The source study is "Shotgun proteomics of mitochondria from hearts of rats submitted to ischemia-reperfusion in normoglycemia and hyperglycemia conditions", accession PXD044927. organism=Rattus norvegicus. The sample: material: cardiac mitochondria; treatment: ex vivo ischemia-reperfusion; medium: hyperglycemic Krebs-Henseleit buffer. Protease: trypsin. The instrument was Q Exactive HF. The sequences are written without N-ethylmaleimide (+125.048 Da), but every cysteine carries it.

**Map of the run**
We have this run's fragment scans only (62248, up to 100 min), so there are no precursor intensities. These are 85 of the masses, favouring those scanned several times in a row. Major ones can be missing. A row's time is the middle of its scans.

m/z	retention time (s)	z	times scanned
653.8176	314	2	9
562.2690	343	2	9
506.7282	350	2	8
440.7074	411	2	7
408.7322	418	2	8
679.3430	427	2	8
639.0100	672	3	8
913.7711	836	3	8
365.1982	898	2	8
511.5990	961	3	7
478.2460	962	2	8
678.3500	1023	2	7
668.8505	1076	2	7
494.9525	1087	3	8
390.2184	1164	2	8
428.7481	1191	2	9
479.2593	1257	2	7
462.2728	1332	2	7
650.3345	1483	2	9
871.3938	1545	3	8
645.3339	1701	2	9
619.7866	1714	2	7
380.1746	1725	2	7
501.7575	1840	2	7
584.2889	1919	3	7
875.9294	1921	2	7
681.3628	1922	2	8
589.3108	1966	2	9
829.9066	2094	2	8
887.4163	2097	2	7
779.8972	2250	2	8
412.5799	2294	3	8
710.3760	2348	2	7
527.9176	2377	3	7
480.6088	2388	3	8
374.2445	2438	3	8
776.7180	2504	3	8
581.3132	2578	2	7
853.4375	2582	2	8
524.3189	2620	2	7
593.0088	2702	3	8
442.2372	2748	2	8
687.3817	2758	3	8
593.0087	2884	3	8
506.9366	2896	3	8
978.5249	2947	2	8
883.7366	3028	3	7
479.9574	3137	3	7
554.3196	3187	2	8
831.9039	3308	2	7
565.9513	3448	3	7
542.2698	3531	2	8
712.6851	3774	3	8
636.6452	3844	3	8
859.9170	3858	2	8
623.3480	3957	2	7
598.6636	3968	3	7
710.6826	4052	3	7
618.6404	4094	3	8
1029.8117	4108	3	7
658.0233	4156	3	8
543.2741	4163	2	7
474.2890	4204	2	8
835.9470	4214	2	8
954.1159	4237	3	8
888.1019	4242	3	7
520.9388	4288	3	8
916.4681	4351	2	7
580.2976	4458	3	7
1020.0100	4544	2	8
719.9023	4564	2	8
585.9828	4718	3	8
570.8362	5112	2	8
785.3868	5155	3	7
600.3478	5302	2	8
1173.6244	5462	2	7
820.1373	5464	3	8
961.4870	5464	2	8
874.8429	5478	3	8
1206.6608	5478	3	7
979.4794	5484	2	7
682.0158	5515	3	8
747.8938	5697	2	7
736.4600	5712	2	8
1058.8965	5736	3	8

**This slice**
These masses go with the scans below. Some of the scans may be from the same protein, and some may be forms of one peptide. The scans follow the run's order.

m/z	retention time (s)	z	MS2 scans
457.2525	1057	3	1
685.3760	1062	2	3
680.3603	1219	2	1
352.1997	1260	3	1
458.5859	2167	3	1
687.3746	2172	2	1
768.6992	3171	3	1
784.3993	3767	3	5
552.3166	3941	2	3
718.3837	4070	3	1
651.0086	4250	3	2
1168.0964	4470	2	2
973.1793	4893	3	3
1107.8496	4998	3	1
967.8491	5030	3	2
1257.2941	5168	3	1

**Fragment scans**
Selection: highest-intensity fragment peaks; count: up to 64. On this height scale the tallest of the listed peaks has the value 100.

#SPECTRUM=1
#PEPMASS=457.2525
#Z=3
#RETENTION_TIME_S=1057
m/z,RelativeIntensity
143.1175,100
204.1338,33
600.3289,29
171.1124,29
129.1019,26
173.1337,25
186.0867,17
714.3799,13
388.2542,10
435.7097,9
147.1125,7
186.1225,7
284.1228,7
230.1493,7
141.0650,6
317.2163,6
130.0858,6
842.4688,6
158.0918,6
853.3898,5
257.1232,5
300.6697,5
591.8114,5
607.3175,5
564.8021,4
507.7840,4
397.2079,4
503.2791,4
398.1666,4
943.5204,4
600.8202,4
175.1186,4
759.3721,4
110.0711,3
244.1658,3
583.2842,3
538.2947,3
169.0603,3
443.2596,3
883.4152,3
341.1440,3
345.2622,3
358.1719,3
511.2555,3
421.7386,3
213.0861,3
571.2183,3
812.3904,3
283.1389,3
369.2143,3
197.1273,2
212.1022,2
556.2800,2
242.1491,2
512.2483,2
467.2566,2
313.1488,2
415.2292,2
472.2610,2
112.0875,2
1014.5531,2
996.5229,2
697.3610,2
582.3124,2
Match: GIANATKNPDAIGK (prob. 99%)
Protein: NADH dehydrogenase [ubiquinone] 1 alpha subcomplex subunit 9, mitochondrial (Ndufa9, Q5BK63)
Annotation: {"129.1019": "y1-H2O", "130.0858": "y1-NH3", "143.1175": "a2", "147.1125": "y1", "158.0918": "internal AN-CO", "171.1124": "b2", "186.0867": "internal AN", "186.1225": "y2-H2O", "204.1338": "y2", "212.1022": "internal NP", "213.0861": "internal PD", "230.1493": "internal TK", "242.1491": "b3", "257.1232": "internal ANA", "284.1228": "internal PDA", "300.6697": "y6(2+)", "317.2163": "y3", "358.1719": "internal ANAT", "388.2542": "y4", "397.2079": "internal PDAI", "398.1666": "internal NPDA", "415.2292": "internal NATK", "421.7386": "y8(2+)", "472.2610": "y9(2+)", "503.2791": "y5", "507.7840": "y10(2+)", "511.2555": "b6-NH3", "564.8021": "y11(2+)", "591.8114": "y12-NH3(2+)", "600.3289": "y6", "714.3799": "y7", "842.4688": "y8", "943.5204": "y9", "1014.5531": "y10"}

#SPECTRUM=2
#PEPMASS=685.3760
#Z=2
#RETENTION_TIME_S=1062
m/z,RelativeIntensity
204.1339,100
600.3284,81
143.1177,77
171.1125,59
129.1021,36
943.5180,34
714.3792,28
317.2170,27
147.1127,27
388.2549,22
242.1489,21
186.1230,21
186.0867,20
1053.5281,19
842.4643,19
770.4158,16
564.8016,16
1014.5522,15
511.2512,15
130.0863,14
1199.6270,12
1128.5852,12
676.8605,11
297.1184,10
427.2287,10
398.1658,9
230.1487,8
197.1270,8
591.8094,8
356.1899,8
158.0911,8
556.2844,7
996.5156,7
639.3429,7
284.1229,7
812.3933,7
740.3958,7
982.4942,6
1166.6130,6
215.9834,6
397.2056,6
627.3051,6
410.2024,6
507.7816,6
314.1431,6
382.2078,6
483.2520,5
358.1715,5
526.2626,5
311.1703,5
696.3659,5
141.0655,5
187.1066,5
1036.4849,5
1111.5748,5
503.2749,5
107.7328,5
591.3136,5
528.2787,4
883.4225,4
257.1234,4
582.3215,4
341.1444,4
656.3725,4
The same neutral mass as scan 1, in a different charge state and at about the same time. Shared peaks include scan 1's y5, y6, y7, y8, y9, y10, y10(2+) and y11(2+).
Match: GIANATKNPDAIGK (prob. 99%)
Protein: NADH dehydrogenase [ubiquinone] 1 alpha subcomplex subunit 9, mitochondrial (Ndufa9, Q5BK63)
Annotation: {"129.1021": "y1-H2O", "130.0863": "y1-NH3", "143.1177": "a2", "147.1127": "y1", "158.0911": "internal AN-CO", "171.1125": "b2", "186.0867": "internal AN", "186.1230": "y2-H2O", "187.1066": "y2-NH3", "204.1339": "y2", "230.1487": "internal TK", "242.1489": "b3", "257.1234": "internal ANA", "284.1229": "internal PDA", "317.2170": "y3", "356.1899": "b4", "358.1715": "internal ANAT", "388.2549": "y4", "397.2056": "internal PDAI", "398.1658": "internal NPDA", "410.2024": "b5-NH3", "427.2287": "b5", "503.2749": "y5", "507.7816": "y10(2+)", "511.2512": "b6-NH3", "528.2787": "b6", "556.2844": "y11-NH3(2+)", "564.8016": "y11(2+)", "582.3215": "y6-H2O", "591.3136": "y12-H2O(2+)", "591.8094": "y12-NH3(2+)", "600.3284": "y6", "639.3429": "b7-NH3", "656.3725": "b7", "676.8605": "p-NH3(2+)", "696.3659": "y7-H2O", "714.3792": "y7", "770.4158": "b8", "842.4643": "y8", "943.5180": "y9", "982.4942": "b10", "1014.5522": "y10", "1053.5281": "b11", "1111.5748": "y11-NH3", "1128.5852": "y11", "1166.6130": "b12", "1199.6270": "y12"}

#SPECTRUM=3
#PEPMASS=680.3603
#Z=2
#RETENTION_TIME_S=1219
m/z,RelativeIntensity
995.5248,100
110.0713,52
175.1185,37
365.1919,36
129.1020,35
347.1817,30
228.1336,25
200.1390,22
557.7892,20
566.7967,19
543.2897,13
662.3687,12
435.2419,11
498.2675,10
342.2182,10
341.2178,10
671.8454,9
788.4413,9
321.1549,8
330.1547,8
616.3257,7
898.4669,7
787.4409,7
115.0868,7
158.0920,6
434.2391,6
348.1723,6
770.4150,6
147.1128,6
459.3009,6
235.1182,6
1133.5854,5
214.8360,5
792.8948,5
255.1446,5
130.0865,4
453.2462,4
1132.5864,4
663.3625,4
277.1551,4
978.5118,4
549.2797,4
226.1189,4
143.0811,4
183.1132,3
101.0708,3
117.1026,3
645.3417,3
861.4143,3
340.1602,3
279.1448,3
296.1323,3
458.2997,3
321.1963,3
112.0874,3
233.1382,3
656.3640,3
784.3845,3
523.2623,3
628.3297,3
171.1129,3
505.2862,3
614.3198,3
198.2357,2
Match: NIHPQNLPSSPR (prob. 99%)
Protein: Pre-B-cell leukemia transcription factor-interacting protein 1 (Pbxip1, A2VD12)
Annotation: {"101.0708": "immonium Q", "110.0713": "immonium H", "112.0874": "immonium R-NH3", "158.0920": "y1-NH3", "175.1185": "y1", "200.1390": "a2", "226.1189": "internal PQ", "228.1336": "b2", "235.1182": "internal HP", "255.1446": "y2-NH3", "340.1602": "internal PQN", "347.1817": "b3-H2O", "365.1919": "b3", "453.2462": "internal PQNL", "498.2675": "y9(2+)", "543.2897": "y5", "557.7892": "y10-H2O(2+)", "566.7967": "y10(2+)", "656.3640": "y6", "671.8454": "p-NH3(2+)", "770.4150": "y7", "898.4669": "y8", "978.5118": "y9-NH3", "995.5248": "y9", "1132.5864": "y10", "1133.5854": "y10 M+1"}

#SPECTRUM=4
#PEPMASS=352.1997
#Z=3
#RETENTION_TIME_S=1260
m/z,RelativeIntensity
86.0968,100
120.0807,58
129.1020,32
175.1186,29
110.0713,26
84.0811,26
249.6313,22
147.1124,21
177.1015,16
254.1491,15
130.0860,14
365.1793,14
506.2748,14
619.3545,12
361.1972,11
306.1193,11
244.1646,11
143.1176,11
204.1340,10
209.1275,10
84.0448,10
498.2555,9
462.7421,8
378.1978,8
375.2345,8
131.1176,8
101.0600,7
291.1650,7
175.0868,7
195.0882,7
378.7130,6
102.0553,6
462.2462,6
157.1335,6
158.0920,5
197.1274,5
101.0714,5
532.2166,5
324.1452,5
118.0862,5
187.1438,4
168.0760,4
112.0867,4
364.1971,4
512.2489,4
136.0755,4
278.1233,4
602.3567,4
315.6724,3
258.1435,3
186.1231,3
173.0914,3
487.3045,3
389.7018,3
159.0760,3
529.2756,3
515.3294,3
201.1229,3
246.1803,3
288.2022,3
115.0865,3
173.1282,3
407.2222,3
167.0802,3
Match: LQGHLMTVR (prob. 99%)
Protein: Thrombomodulin (Thbd, O35370)
Annotation: {"84.0448": "immonium Q-NH3", "86.0968": "immonium L/I", "101.0714": "immonium Q", "110.0713": "immonium H", "112.0867": "immonium R-NH3", "158.0920": "y1-NH3", "175.1186": "y1", "375.2345": "y3", "378.7130": "y6(2+)", "407.2222": "y7(2+)", "462.2462": "y8-H2O(2+)", "462.7421": "y8-NH3(2+)", "506.2748": "y4", "619.3545": "y5"}

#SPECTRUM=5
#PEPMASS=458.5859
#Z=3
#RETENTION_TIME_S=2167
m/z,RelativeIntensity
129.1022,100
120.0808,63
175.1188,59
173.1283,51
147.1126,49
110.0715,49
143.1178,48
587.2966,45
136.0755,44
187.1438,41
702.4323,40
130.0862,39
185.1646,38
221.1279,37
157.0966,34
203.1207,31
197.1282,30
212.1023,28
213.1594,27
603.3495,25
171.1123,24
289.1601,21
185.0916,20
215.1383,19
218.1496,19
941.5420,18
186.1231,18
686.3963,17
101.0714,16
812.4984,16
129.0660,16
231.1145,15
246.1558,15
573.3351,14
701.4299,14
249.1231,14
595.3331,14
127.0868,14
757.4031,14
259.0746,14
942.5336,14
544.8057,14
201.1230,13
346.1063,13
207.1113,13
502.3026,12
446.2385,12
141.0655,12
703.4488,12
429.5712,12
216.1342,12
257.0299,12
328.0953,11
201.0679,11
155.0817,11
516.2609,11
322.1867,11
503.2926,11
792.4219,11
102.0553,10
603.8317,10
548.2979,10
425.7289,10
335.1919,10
Match: SPTFELERPVAK (prob. 99%)
Protein: Secernin 3 (Scrn3, A0A0G2K189)
Annotation: {"102.0553": "immonium E", "120.0808": "immonium F", "129.1022": "y1-H2O", "130.0862": "y1-NH3", "147.1126": "y1", "157.0966": "a2", "185.0916": "b2", "201.1230": "y2-NH3", "218.1496": "y2", "429.5712": "y11(3+)", "544.8057": "y9(2+)", "595.3331": "y10(2+)", "812.4984": "y7", "941.5420": "y8"}

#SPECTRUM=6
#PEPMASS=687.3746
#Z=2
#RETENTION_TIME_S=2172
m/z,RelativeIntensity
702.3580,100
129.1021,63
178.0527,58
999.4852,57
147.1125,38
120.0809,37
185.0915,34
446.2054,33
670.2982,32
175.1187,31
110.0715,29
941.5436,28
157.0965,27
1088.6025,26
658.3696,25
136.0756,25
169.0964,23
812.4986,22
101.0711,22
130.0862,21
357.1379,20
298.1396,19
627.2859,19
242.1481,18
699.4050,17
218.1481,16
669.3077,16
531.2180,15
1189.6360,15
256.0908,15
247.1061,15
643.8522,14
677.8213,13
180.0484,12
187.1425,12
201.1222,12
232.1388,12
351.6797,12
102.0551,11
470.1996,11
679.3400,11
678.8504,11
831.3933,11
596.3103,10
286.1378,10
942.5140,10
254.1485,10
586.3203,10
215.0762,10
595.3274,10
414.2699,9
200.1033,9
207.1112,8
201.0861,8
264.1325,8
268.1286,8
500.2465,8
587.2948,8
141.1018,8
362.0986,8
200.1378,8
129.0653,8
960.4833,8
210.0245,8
Same neutral mass as scan 5, in a different charge state and at about the same time. The peaks in common include scan 5's b2, y1, y2, y7, y8 and y10(2+).
Match: SPTFELERPVAK (prob. 99%)
Protein: Secernin 3 (Scrn3, A0A0G2K189)
Annotation: {"102.0551": "immonium E", "120.0809": "immonium F", "129.1021": "y1-H2O", "130.0862": "y1-NH3", "147.1125": "y1", "157.0965": "a2", "185.0915": "b2", "200.1378": "y2-H2O", "201.1222": "y2-NH3", "218.1481": "y2", "268.1286": "b3-H2O", "286.1378": "b3", "414.2699": "y4", "586.3203": "y10-H2O(2+)", "595.3274": "y10(2+)", "643.8522": "y11(2+)", "678.8504": "p-NH3(2+)", "699.4050": "y6", "812.4986": "y7", "941.5436": "y8", "960.4833": "b8", "1088.6025": "y9", "1189.6360": "y10"}

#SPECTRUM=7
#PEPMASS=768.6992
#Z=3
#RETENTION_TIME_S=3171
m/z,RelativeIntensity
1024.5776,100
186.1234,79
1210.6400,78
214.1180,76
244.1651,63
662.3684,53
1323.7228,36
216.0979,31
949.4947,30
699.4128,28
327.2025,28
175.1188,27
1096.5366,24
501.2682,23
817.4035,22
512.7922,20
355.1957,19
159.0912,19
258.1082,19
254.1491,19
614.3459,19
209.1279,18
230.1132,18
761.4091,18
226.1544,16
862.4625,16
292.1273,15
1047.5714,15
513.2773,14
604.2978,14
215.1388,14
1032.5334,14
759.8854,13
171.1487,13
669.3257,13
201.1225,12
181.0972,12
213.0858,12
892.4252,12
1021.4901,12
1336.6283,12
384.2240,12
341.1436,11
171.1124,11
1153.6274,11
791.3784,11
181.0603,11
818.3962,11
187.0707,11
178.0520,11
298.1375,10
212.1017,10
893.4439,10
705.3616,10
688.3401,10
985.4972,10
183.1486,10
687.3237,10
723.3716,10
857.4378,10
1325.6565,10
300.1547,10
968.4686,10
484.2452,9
Match: no confident match

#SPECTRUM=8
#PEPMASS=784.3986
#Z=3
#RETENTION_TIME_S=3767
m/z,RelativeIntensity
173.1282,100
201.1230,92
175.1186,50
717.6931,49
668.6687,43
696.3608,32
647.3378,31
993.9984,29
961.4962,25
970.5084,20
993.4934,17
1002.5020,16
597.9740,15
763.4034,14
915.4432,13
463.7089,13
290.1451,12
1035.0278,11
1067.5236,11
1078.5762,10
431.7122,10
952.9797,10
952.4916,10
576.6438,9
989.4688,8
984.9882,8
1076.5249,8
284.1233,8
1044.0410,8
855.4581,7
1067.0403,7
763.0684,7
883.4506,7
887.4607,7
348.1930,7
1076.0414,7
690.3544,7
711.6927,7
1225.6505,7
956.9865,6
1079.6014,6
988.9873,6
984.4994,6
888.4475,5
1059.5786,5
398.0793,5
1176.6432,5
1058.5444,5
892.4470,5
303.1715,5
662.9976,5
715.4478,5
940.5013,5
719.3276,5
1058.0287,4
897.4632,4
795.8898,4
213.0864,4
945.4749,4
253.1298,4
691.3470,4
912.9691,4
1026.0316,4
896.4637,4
Match: TVFPDAIIIRPSDM[+15.9949]FGREDR (prob. 90%)
Protein: NADH dehydrogenase [ubiquinone] 1 alpha subcomplex subunit 9, mitochondrial (Ndufa9, Q5BK63)
Annotation: {"173.1282": "a2", "175.1186": "y1", "201.1230": "b2", "213.0864": "internal PD", "284.1233": "internal PDA", "290.1451": "y2", "348.1930": "b3", "431.7122": "y7-CH4SO(2+)", "463.7089": "y7(2+)", "668.6687": "y17(3+)", "717.6931": "y18(3+)", "763.0684": "p-CH4SO(3+)", "763.4034": "p-CH4SO(3+) M+1", "795.8898": "y13-NH3(2+)", "887.4607": "y15-H2O(2+)", "896.4637": "y15(2+)", "945.4749": "y16-NH3(2+)", "970.5084": "y17-CH4SO(2+)", "993.4934": "y17-H2O(2+)", "993.9984": "y17-NH3(2+)", "1002.5020": "y17(2+)", "1044.0410": "y18-CH4SO(2+)", "1067.0403": "y18-H2O(2+)", "1067.5236": "y18-NH3(2+)", "1076.0414": "y18(2+)"}

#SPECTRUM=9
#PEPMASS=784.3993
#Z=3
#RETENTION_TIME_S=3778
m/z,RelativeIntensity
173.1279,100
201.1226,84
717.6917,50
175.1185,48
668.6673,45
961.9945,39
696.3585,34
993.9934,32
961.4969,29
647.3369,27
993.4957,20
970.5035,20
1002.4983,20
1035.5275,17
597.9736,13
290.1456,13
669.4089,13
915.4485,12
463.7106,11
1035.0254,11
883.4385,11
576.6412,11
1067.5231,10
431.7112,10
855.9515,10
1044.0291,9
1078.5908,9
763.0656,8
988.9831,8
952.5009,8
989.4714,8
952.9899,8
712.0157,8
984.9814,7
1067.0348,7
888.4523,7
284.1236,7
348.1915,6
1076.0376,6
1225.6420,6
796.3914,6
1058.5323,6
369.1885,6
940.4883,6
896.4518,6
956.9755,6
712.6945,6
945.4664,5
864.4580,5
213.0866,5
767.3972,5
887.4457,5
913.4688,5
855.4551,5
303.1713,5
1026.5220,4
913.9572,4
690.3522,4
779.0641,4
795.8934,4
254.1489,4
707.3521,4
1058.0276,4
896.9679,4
Same precursor as scan 8 and at about the same time. The peaks in common include scan 8's y1, y2, y7(2+), y15(2+), y17(2+), y17(3+), y18(2+) and y18(3+).
Match: TVFPDAIIIRPSDM[+15.9949]FGREDR (prob. 90%)
Protein: NADH dehydrogenase [ubiquinone] 1 alpha subcomplex subunit 9, mitochondrial (Ndufa9, Q5BK63)
Annotation: {"173.1279": "a2", "175.1185": "y1", "201.1226": "b2", "213.0866": "internal PD", "284.1236": "internal PDA", "290.1456": "y2", "348.1915": "b3", "431.7112": "y7-CH4SO(2+)", "463.7106": "y7(2+)", "668.6673": "y17(3+)", "717.6917": "y18(3+)", "763.0656": "p-CH4SO(3+)", "795.8934": "y13-NH3(2+)", "796.3914": "y13-NH3(2+) M+1", "864.4580": "y15-CH4SO(2+)", "896.4518": "y15(2+)", "945.4664": "y16-NH3(2+)", "970.5035": "y17-CH4SO(2+)", "993.4957": "y17-H2O(2+)", "993.9934": "y17-NH3(2+)", "1002.4983": "y17(2+)", "1044.0291": "y18-CH4SO(2+)", "1067.0348": "y18-H2O(2+)", "1067.5231": "y18-NH3(2+)", "1076.0376": "y18(2+)"}

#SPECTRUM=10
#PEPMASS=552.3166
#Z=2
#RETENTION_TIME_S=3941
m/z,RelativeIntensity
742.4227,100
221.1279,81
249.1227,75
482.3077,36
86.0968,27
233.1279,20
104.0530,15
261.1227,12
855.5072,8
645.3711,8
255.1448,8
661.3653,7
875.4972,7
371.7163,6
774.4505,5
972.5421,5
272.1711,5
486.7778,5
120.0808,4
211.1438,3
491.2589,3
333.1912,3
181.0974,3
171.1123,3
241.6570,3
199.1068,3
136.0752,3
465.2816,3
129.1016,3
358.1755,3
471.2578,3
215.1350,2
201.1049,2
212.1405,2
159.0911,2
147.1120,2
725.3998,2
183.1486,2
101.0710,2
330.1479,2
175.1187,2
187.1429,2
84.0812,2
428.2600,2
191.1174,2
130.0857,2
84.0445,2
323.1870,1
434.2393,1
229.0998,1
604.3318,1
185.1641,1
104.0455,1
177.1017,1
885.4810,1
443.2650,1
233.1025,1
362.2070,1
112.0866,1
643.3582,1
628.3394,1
Match: TFIPYPLPR (prob. 99%)
Protein: NADH dehydrogenase [ubiquinone] 1 alpha subcomplex subunit 9, mitochondrial (Ndufa9, Q5BK63)
Annotation: {"86.0968": "immonium L/I", "112.0866": "immonium R-NH3", "120.0808": "immonium F", "136.0752": "immonium Y", "175.1187": "y1", "183.1486": "internal IP-CO", "211.1438": "internal IP", "221.1279": "a2", "233.1279": "internal PY-CO", "241.6570": "y4(2+)", "249.1227": "b2", "255.1448": "y2-NH3", "261.1227": "internal PY", "272.1711": "y2", "323.1870": "y5(2+)", "358.1755": "internal PYP", "362.2070": "b3", "371.7163": "y6(2+)", "428.2600": "y7(2+)", "465.2816": "y4-NH3", "471.2578": "internal IPYP", "482.3077": "y4", "628.3394": "y5-NH3", "645.3711": "y5", "725.3998": "y6-NH3", "742.4227": "y6", "855.5072": "y7"}

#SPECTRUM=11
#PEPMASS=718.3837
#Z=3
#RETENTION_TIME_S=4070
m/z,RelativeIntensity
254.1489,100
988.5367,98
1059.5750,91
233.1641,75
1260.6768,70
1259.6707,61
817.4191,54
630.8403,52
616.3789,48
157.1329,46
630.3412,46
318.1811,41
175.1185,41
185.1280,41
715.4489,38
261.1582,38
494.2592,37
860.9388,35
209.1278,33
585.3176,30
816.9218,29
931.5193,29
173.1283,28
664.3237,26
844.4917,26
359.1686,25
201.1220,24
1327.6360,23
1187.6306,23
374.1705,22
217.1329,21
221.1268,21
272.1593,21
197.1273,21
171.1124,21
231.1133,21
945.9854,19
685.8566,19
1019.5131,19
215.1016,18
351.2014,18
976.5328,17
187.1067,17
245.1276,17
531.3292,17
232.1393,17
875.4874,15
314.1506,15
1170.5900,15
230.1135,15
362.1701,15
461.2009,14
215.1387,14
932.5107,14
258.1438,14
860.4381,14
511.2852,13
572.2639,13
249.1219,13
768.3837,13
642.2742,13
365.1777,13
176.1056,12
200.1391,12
Match: LFGLSPFEPWTTKDKVER picked at isotope +3 (prob. 99%)
Protein: NADH dehydrogenase [ubiquinone] 1 alpha subcomplex subunit 9, mitochondrial (Ndufa9, Q5BK63)
Annotation: {"175.1185": "y1", "233.1641": "a2", "258.1438": "internal GLS", "261.1582": "b2", "318.1811": "b3", "374.1705": "internal PFE", "461.2009": "internal SPFE", "531.3292": "y4", "630.3412": "y10(2+)", "630.8403": "y10(2+) M+1", "685.8566": "y11-H2O(2+)", "768.3837": "y12(2+)", "816.9218": "y13(2+)", "817.4191": "y13(2+) M+1", "860.4381": "y14(2+)", "860.9388": "y14(2+) M+1", "875.4874": "y7", "976.5328": "y8", "1259.6707": "y10", "1260.6768": "y10 M+1"}

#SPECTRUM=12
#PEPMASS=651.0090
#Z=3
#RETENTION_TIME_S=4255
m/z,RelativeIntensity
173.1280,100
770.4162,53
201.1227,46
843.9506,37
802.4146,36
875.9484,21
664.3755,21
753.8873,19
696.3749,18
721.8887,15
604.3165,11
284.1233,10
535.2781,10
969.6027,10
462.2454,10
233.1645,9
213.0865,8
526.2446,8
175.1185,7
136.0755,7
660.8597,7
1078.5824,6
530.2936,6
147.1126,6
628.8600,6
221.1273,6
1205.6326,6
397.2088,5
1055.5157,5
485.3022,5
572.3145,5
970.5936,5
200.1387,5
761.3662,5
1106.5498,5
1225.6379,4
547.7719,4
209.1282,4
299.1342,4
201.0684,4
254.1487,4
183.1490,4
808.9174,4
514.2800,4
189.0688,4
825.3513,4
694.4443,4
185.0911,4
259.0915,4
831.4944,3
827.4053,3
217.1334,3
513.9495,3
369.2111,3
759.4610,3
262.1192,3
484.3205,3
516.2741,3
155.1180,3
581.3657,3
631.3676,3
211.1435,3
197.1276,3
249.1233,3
Against scan 8, this peptide measures about 400.17 Da lighter. The peaks in common include that scan's b2 and y1. Moved by the same mass, divided by the ion's charge: that scan's y15(2+) to 696.3749 (y12(2+) here), y17(2+) to 802.4146 (y14(2+) here), y17(3+) to 535.2781 (y14(3+) here), y18(2+) to 875.9484 (y15(2+) here).
Match: TVFPDAIIIRPSDM[+15.9949]FGR (prob. 99%)
Protein: NADH dehydrogenase [ubiquinone] 1 alpha subcomplex subunit 9, mitochondrial (Ndufa9, Q5BK63)
Annotation: {"173.1280": "a2", "175.1185": "y1", "185.0911": "internal PS", "201.1227": "b2", "213.0865": "internal PD", "284.1233": "internal PDA", "397.2088": "internal PDAI", "462.2454": "y4-CH4SO", "526.2446": "y4", "535.2781": "y14(3+)", "547.7719": "y9(2+)", "572.3145": "y10-CH4SO(2+)", "604.3165": "y10(2+)", "628.8600": "y11-CH4SO(2+)", "660.8597": "y11(2+)", "664.3755": "y12-CH4SO(2+)", "696.3749": "y12(2+)", "721.8887": "y13-CH4SO(2+)", "753.8873": "y13(2+)", "770.4162": "y14-CH4SO(2+)", "802.4146": "y14(2+)", "825.3513": "y7", "843.9506": "y15-CH4SO(2+)", "875.9484": "y15(2+)"}

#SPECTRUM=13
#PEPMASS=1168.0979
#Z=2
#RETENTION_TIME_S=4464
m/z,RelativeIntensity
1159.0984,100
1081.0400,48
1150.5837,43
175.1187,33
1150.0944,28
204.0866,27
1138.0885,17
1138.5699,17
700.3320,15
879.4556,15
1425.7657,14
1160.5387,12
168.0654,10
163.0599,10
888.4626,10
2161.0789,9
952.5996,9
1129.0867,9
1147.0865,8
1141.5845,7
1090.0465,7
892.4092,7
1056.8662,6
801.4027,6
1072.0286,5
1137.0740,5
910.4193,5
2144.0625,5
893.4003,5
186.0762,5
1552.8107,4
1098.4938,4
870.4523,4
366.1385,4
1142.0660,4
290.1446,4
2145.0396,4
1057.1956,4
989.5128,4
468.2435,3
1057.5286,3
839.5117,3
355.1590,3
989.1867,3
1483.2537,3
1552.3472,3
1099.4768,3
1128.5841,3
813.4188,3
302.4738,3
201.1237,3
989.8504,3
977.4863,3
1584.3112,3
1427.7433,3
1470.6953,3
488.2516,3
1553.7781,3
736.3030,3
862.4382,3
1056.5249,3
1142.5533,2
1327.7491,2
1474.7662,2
Against scan 8, this peptide measures about 15.99 Da lighter. Recurring here: scan 8's b2, y1 and y2. Moved by the same mass, divided by the ion's charge: that scan's y15(2+) to 888.4626.
Match: TVFPDAIIIRPSDMFGREDR (prob. 90%)
Protein: NADH dehydrogenase [ubiquinone] 1 alpha subcomplex subunit 9, mitochondrial (Ndufa9, Q5BK63)
Annotation: {"175.1187": "y1", "201.1237": "b2", "290.1446": "y2", "879.4556": "y15-H2O(2+)", "888.4626": "y15(2+)", "892.4092": "y7-H2O", "893.4003": "y7-NH3", "910.4193": "y7", "1072.0286": "b19-H2O(2+)", "1081.0400": "b19(2+)", "1159.0984": "p-H2O(2+)", "1425.7657": "b13", "2144.0625": "b19-NH3", "2161.0789": "b19"}

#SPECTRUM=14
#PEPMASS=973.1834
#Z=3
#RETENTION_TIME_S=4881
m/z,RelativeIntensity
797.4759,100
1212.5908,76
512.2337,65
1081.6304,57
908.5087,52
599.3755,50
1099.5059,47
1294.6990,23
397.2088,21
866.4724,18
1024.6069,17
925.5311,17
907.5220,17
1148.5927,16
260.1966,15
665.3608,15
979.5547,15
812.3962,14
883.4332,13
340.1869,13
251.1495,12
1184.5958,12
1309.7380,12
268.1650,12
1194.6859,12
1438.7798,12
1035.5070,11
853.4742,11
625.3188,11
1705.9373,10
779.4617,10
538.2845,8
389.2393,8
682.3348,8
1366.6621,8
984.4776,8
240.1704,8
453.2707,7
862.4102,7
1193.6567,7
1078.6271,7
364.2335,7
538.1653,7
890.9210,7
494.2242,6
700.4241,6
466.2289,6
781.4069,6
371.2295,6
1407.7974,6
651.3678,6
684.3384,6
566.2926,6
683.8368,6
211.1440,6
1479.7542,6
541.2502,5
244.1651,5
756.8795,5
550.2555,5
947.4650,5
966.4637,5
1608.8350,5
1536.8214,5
Match: IHISDVM[+15.9949]ATDLPGLEDLGVQPTPLELK (prob. 99%)
Protein: NADH dehydrogenase [ubiquinone] 1 alpha subcomplex subunit 9, mitochondrial (Ndufa9, Q5BK63)
Annotation: {"211.1440": "internal LP", "251.1495": "b2", "260.1966": "y2", "268.1650": "internal LPG", "340.1869": "internal PLE", "364.2335": "b3", "371.2295": "y3-H2O", "389.2393": "y3", "397.2088": "internal PGLE", "453.2707": "internal PLEL", "512.2337": "internal PGLED", "538.2845": "internal PTPLE", "541.2502": "b10-H2O(2+)", "550.2555": "b10(2+)", "566.2926": "b5", "599.3755": "y5", "625.3188": "internal PGLEDL", "651.3678": "internal PTPLEL", "665.3608": "b6", "683.8368": "b13(2+)", "684.3384": "b13(2+) M+1", "700.4241": "y6", "779.4617": "y7-H2O", "797.4759": "y7", "812.3962": "b7", "853.4742": "y16(2+)", "862.4102": "b16(2+)", "883.4332": "b8", "907.5220": "y8-H2O", "908.5087": "y8-NH3", "925.5311": "y8", "947.4650": "b18(2+)", "966.4637": "b9-H2O", "984.4776": "b9", "1024.6069": "y9", "1035.5070": "b10-CH4SO", "1081.6304": "y10", "1099.5059": "b10", "1148.5927": "b11-CH4SO", "1184.5958": "a11", "1212.5908": "b11", "1309.7380": "y12", "1366.6621": "b13", "1438.7798": "y13", "1479.7542": "b14", "1705.9373": "y16"}

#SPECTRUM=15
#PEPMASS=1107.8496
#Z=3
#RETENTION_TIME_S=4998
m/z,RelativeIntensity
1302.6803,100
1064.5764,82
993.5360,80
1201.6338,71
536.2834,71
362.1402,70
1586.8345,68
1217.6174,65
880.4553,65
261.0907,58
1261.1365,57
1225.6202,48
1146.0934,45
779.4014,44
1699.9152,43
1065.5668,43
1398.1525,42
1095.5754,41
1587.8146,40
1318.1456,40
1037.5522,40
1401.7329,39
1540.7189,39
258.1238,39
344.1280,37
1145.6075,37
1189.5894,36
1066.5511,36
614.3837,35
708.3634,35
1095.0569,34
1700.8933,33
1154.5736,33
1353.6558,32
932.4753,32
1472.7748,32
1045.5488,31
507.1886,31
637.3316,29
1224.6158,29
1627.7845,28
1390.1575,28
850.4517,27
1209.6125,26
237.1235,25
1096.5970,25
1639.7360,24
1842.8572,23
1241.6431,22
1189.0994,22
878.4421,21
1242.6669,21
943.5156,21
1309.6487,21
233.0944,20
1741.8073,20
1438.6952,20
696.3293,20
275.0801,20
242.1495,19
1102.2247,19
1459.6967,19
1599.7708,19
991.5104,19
Match: unidentified

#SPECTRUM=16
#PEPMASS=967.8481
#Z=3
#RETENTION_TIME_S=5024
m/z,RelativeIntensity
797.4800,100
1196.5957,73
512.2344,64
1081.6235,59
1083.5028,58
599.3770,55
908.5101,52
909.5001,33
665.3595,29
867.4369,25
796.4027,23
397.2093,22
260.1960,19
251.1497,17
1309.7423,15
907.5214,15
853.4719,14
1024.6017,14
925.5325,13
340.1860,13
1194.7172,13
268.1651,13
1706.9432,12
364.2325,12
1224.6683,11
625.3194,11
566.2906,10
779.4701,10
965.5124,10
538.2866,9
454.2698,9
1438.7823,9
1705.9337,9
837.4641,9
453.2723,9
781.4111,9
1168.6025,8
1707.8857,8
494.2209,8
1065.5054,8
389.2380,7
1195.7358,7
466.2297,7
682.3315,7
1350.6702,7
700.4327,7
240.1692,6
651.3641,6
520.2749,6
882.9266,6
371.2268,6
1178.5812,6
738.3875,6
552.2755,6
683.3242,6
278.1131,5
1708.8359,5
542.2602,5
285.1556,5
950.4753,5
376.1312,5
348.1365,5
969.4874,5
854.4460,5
Against scan 14, the neutral mass is about 16.01 Da lighter. Shared peaks include scan 14's y7, y8, y9, y10, y12, y13, y16 and y16(2+). Moved by the same mass, divided by the ion's charge: that scan's b7 to 796.4027, b8 to 867.4369, b10 to 1083.5028, b10(2+) to 542.2602, b11 to 1196.5957.
Match: IHISDVMATDLPGLEDLGVQPTPLELK (prob. 99%)
Protein: NADH dehydrogenase [ubiquinone] 1 alpha subcomplex subunit 9, mitochondrial (Ndufa9, Q5BK63)
Annotation: {"251.1497": "b2", "260.1960": "y2", "268.1651": "internal LPG", "285.1556": "internal GVQ", "340.1860": "internal PLE", "364.2325": "b3", "371.2268": "y3-H2O", "389.2380": "y3", "397.2093": "internal PGLE", "453.2723": "internal PLEL", "454.2698": "y8-H2O(2+)", "512.2344": "internal PGLED", "538.2866": "internal PTPLE", "542.2602": "b10(2+)", "566.2906": "b5", "599.3770": "y5", "625.3194": "internal PGLEDL", "665.3595": "b6", "779.4701": "y7-H2O", "796.4027": "b7", "797.4800": "y7", "853.4719": "y16(2+)", "867.4369": "b8", "907.5214": "y8-H2O", "908.5101": "y8-NH3", "925.5325": "y8", "950.4753": "b9-H2O", "1024.6017": "y9", "1065.5054": "b10-H2O", "1081.6235": "y10", "1083.5028": "b10", "1168.6025": "a11", "1178.5812": "b11-H2O", "1194.7172": "y11", "1196.5957": "b11", "1309.7423": "y12", "1350.6702": "b13", "1438.7823": "y13", "1705.9337": "y16", "1706.9432": "y16 M+1"}

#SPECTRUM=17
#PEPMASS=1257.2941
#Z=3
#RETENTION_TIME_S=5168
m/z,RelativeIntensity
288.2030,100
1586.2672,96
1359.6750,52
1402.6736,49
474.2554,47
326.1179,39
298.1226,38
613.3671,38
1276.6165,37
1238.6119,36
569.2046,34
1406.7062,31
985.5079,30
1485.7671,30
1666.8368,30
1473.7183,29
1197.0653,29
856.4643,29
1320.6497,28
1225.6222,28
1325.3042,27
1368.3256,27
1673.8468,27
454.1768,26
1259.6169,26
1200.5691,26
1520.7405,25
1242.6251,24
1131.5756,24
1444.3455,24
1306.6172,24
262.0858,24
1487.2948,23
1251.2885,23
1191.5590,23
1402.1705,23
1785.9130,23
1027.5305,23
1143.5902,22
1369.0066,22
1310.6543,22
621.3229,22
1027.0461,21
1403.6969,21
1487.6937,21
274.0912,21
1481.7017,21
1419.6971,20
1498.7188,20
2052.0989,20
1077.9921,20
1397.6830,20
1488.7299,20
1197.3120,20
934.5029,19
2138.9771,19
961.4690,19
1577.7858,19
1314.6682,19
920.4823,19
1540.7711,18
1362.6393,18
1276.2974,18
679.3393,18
Match: GLQDAGQGAPAHAGLAELGHMLAQTLQGLESQGINTGR picked at isotope +2 (prob. 20%) or GLQDAGQ[+0.9840]GAPAHAGLAELGHMLAQTLQGLESQGINTGR picked at isotope +1 (prob. 20%) or GLQ[+0.9840]DAGQGAPAHAGLAELGHMLAQTLQGLESQGINTGR picked at isotope +1 (prob. 15%)
The extra dalton could be deamidation or an isotope peak.
Protein: Pre-B-cell leukemia transcription factor-interacting protein 1 (Pbxip1, A2VD12), if the peptide is right
Annotation under the best match: {"621.3229": "y12-H2O(2+)", "961.4690": "y9", "1027.5305": "y19(2+)", "1131.5756": "y11", "1242.6251": "y12-NH3", "1259.6169": "y12", "1310.6543": "b27-NH3(2+)", "1397.6830": "b16-H2O", "1485.7671": "y29(2+)", "1540.7711": "y31-H2O(2+)", "1785.9130": "y17"}

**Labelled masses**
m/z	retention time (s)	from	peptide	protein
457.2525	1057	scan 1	GIANATKNPDAIGK	Ndufa9
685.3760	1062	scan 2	GIANATKNPDAIGK	Ndufa9
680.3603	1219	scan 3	NIHPQNLPSSPR	Pbxip1
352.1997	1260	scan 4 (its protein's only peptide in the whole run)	LQGHLMTVR	Thbd (rests on one peptide)
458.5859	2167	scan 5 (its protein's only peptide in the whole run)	SPTFELERPVAK	Scrn3 (rests on one peptide)
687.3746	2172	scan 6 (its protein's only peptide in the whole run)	SPTFELERPVAK	Scrn3 (rests on one peptide)
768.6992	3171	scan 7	unknown	-
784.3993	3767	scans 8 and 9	TVFPDAIIIRPSDM[+15.9949]FGREDR	Ndufa9
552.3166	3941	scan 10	TFIPYPLPR	Ndufa9
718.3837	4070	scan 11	LFGLSPFEPWTTKDKVER picked at isotope +3	Ndufa9
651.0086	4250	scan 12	TVFPDAIIIRPSDM[+15.9949]FGR	Ndufa9
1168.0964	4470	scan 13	TVFPDAIIIRPSDMFGREDR	Ndufa9
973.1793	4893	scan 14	IHISDVM[+15.9949]ATDLPGLEDLGVQPTPLELK	Ndufa9
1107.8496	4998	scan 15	unknown	-
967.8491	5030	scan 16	IHISDVMATDLPGLEDLGVQPTPLELK	Ndufa9
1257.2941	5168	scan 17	GLQDAGQGAPAHAGLAELGHMLAQTLQGLESQGINTGR picked at isotope +2 (only a guess)	Pbxip1, if the peptide is right

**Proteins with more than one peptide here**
- Scans 1, 2, 8, 9, 10, 11, 12, 13, 14 and 16: 6 peptides of NADH dehydrogenase [ubiquinone] 1 alpha subcomplex subunit 9, mitochondrial (Ndufa9, Q5BK63). These scans cover residues 193-212, 248-261, 287-295 and 304-348 of its 377 residues.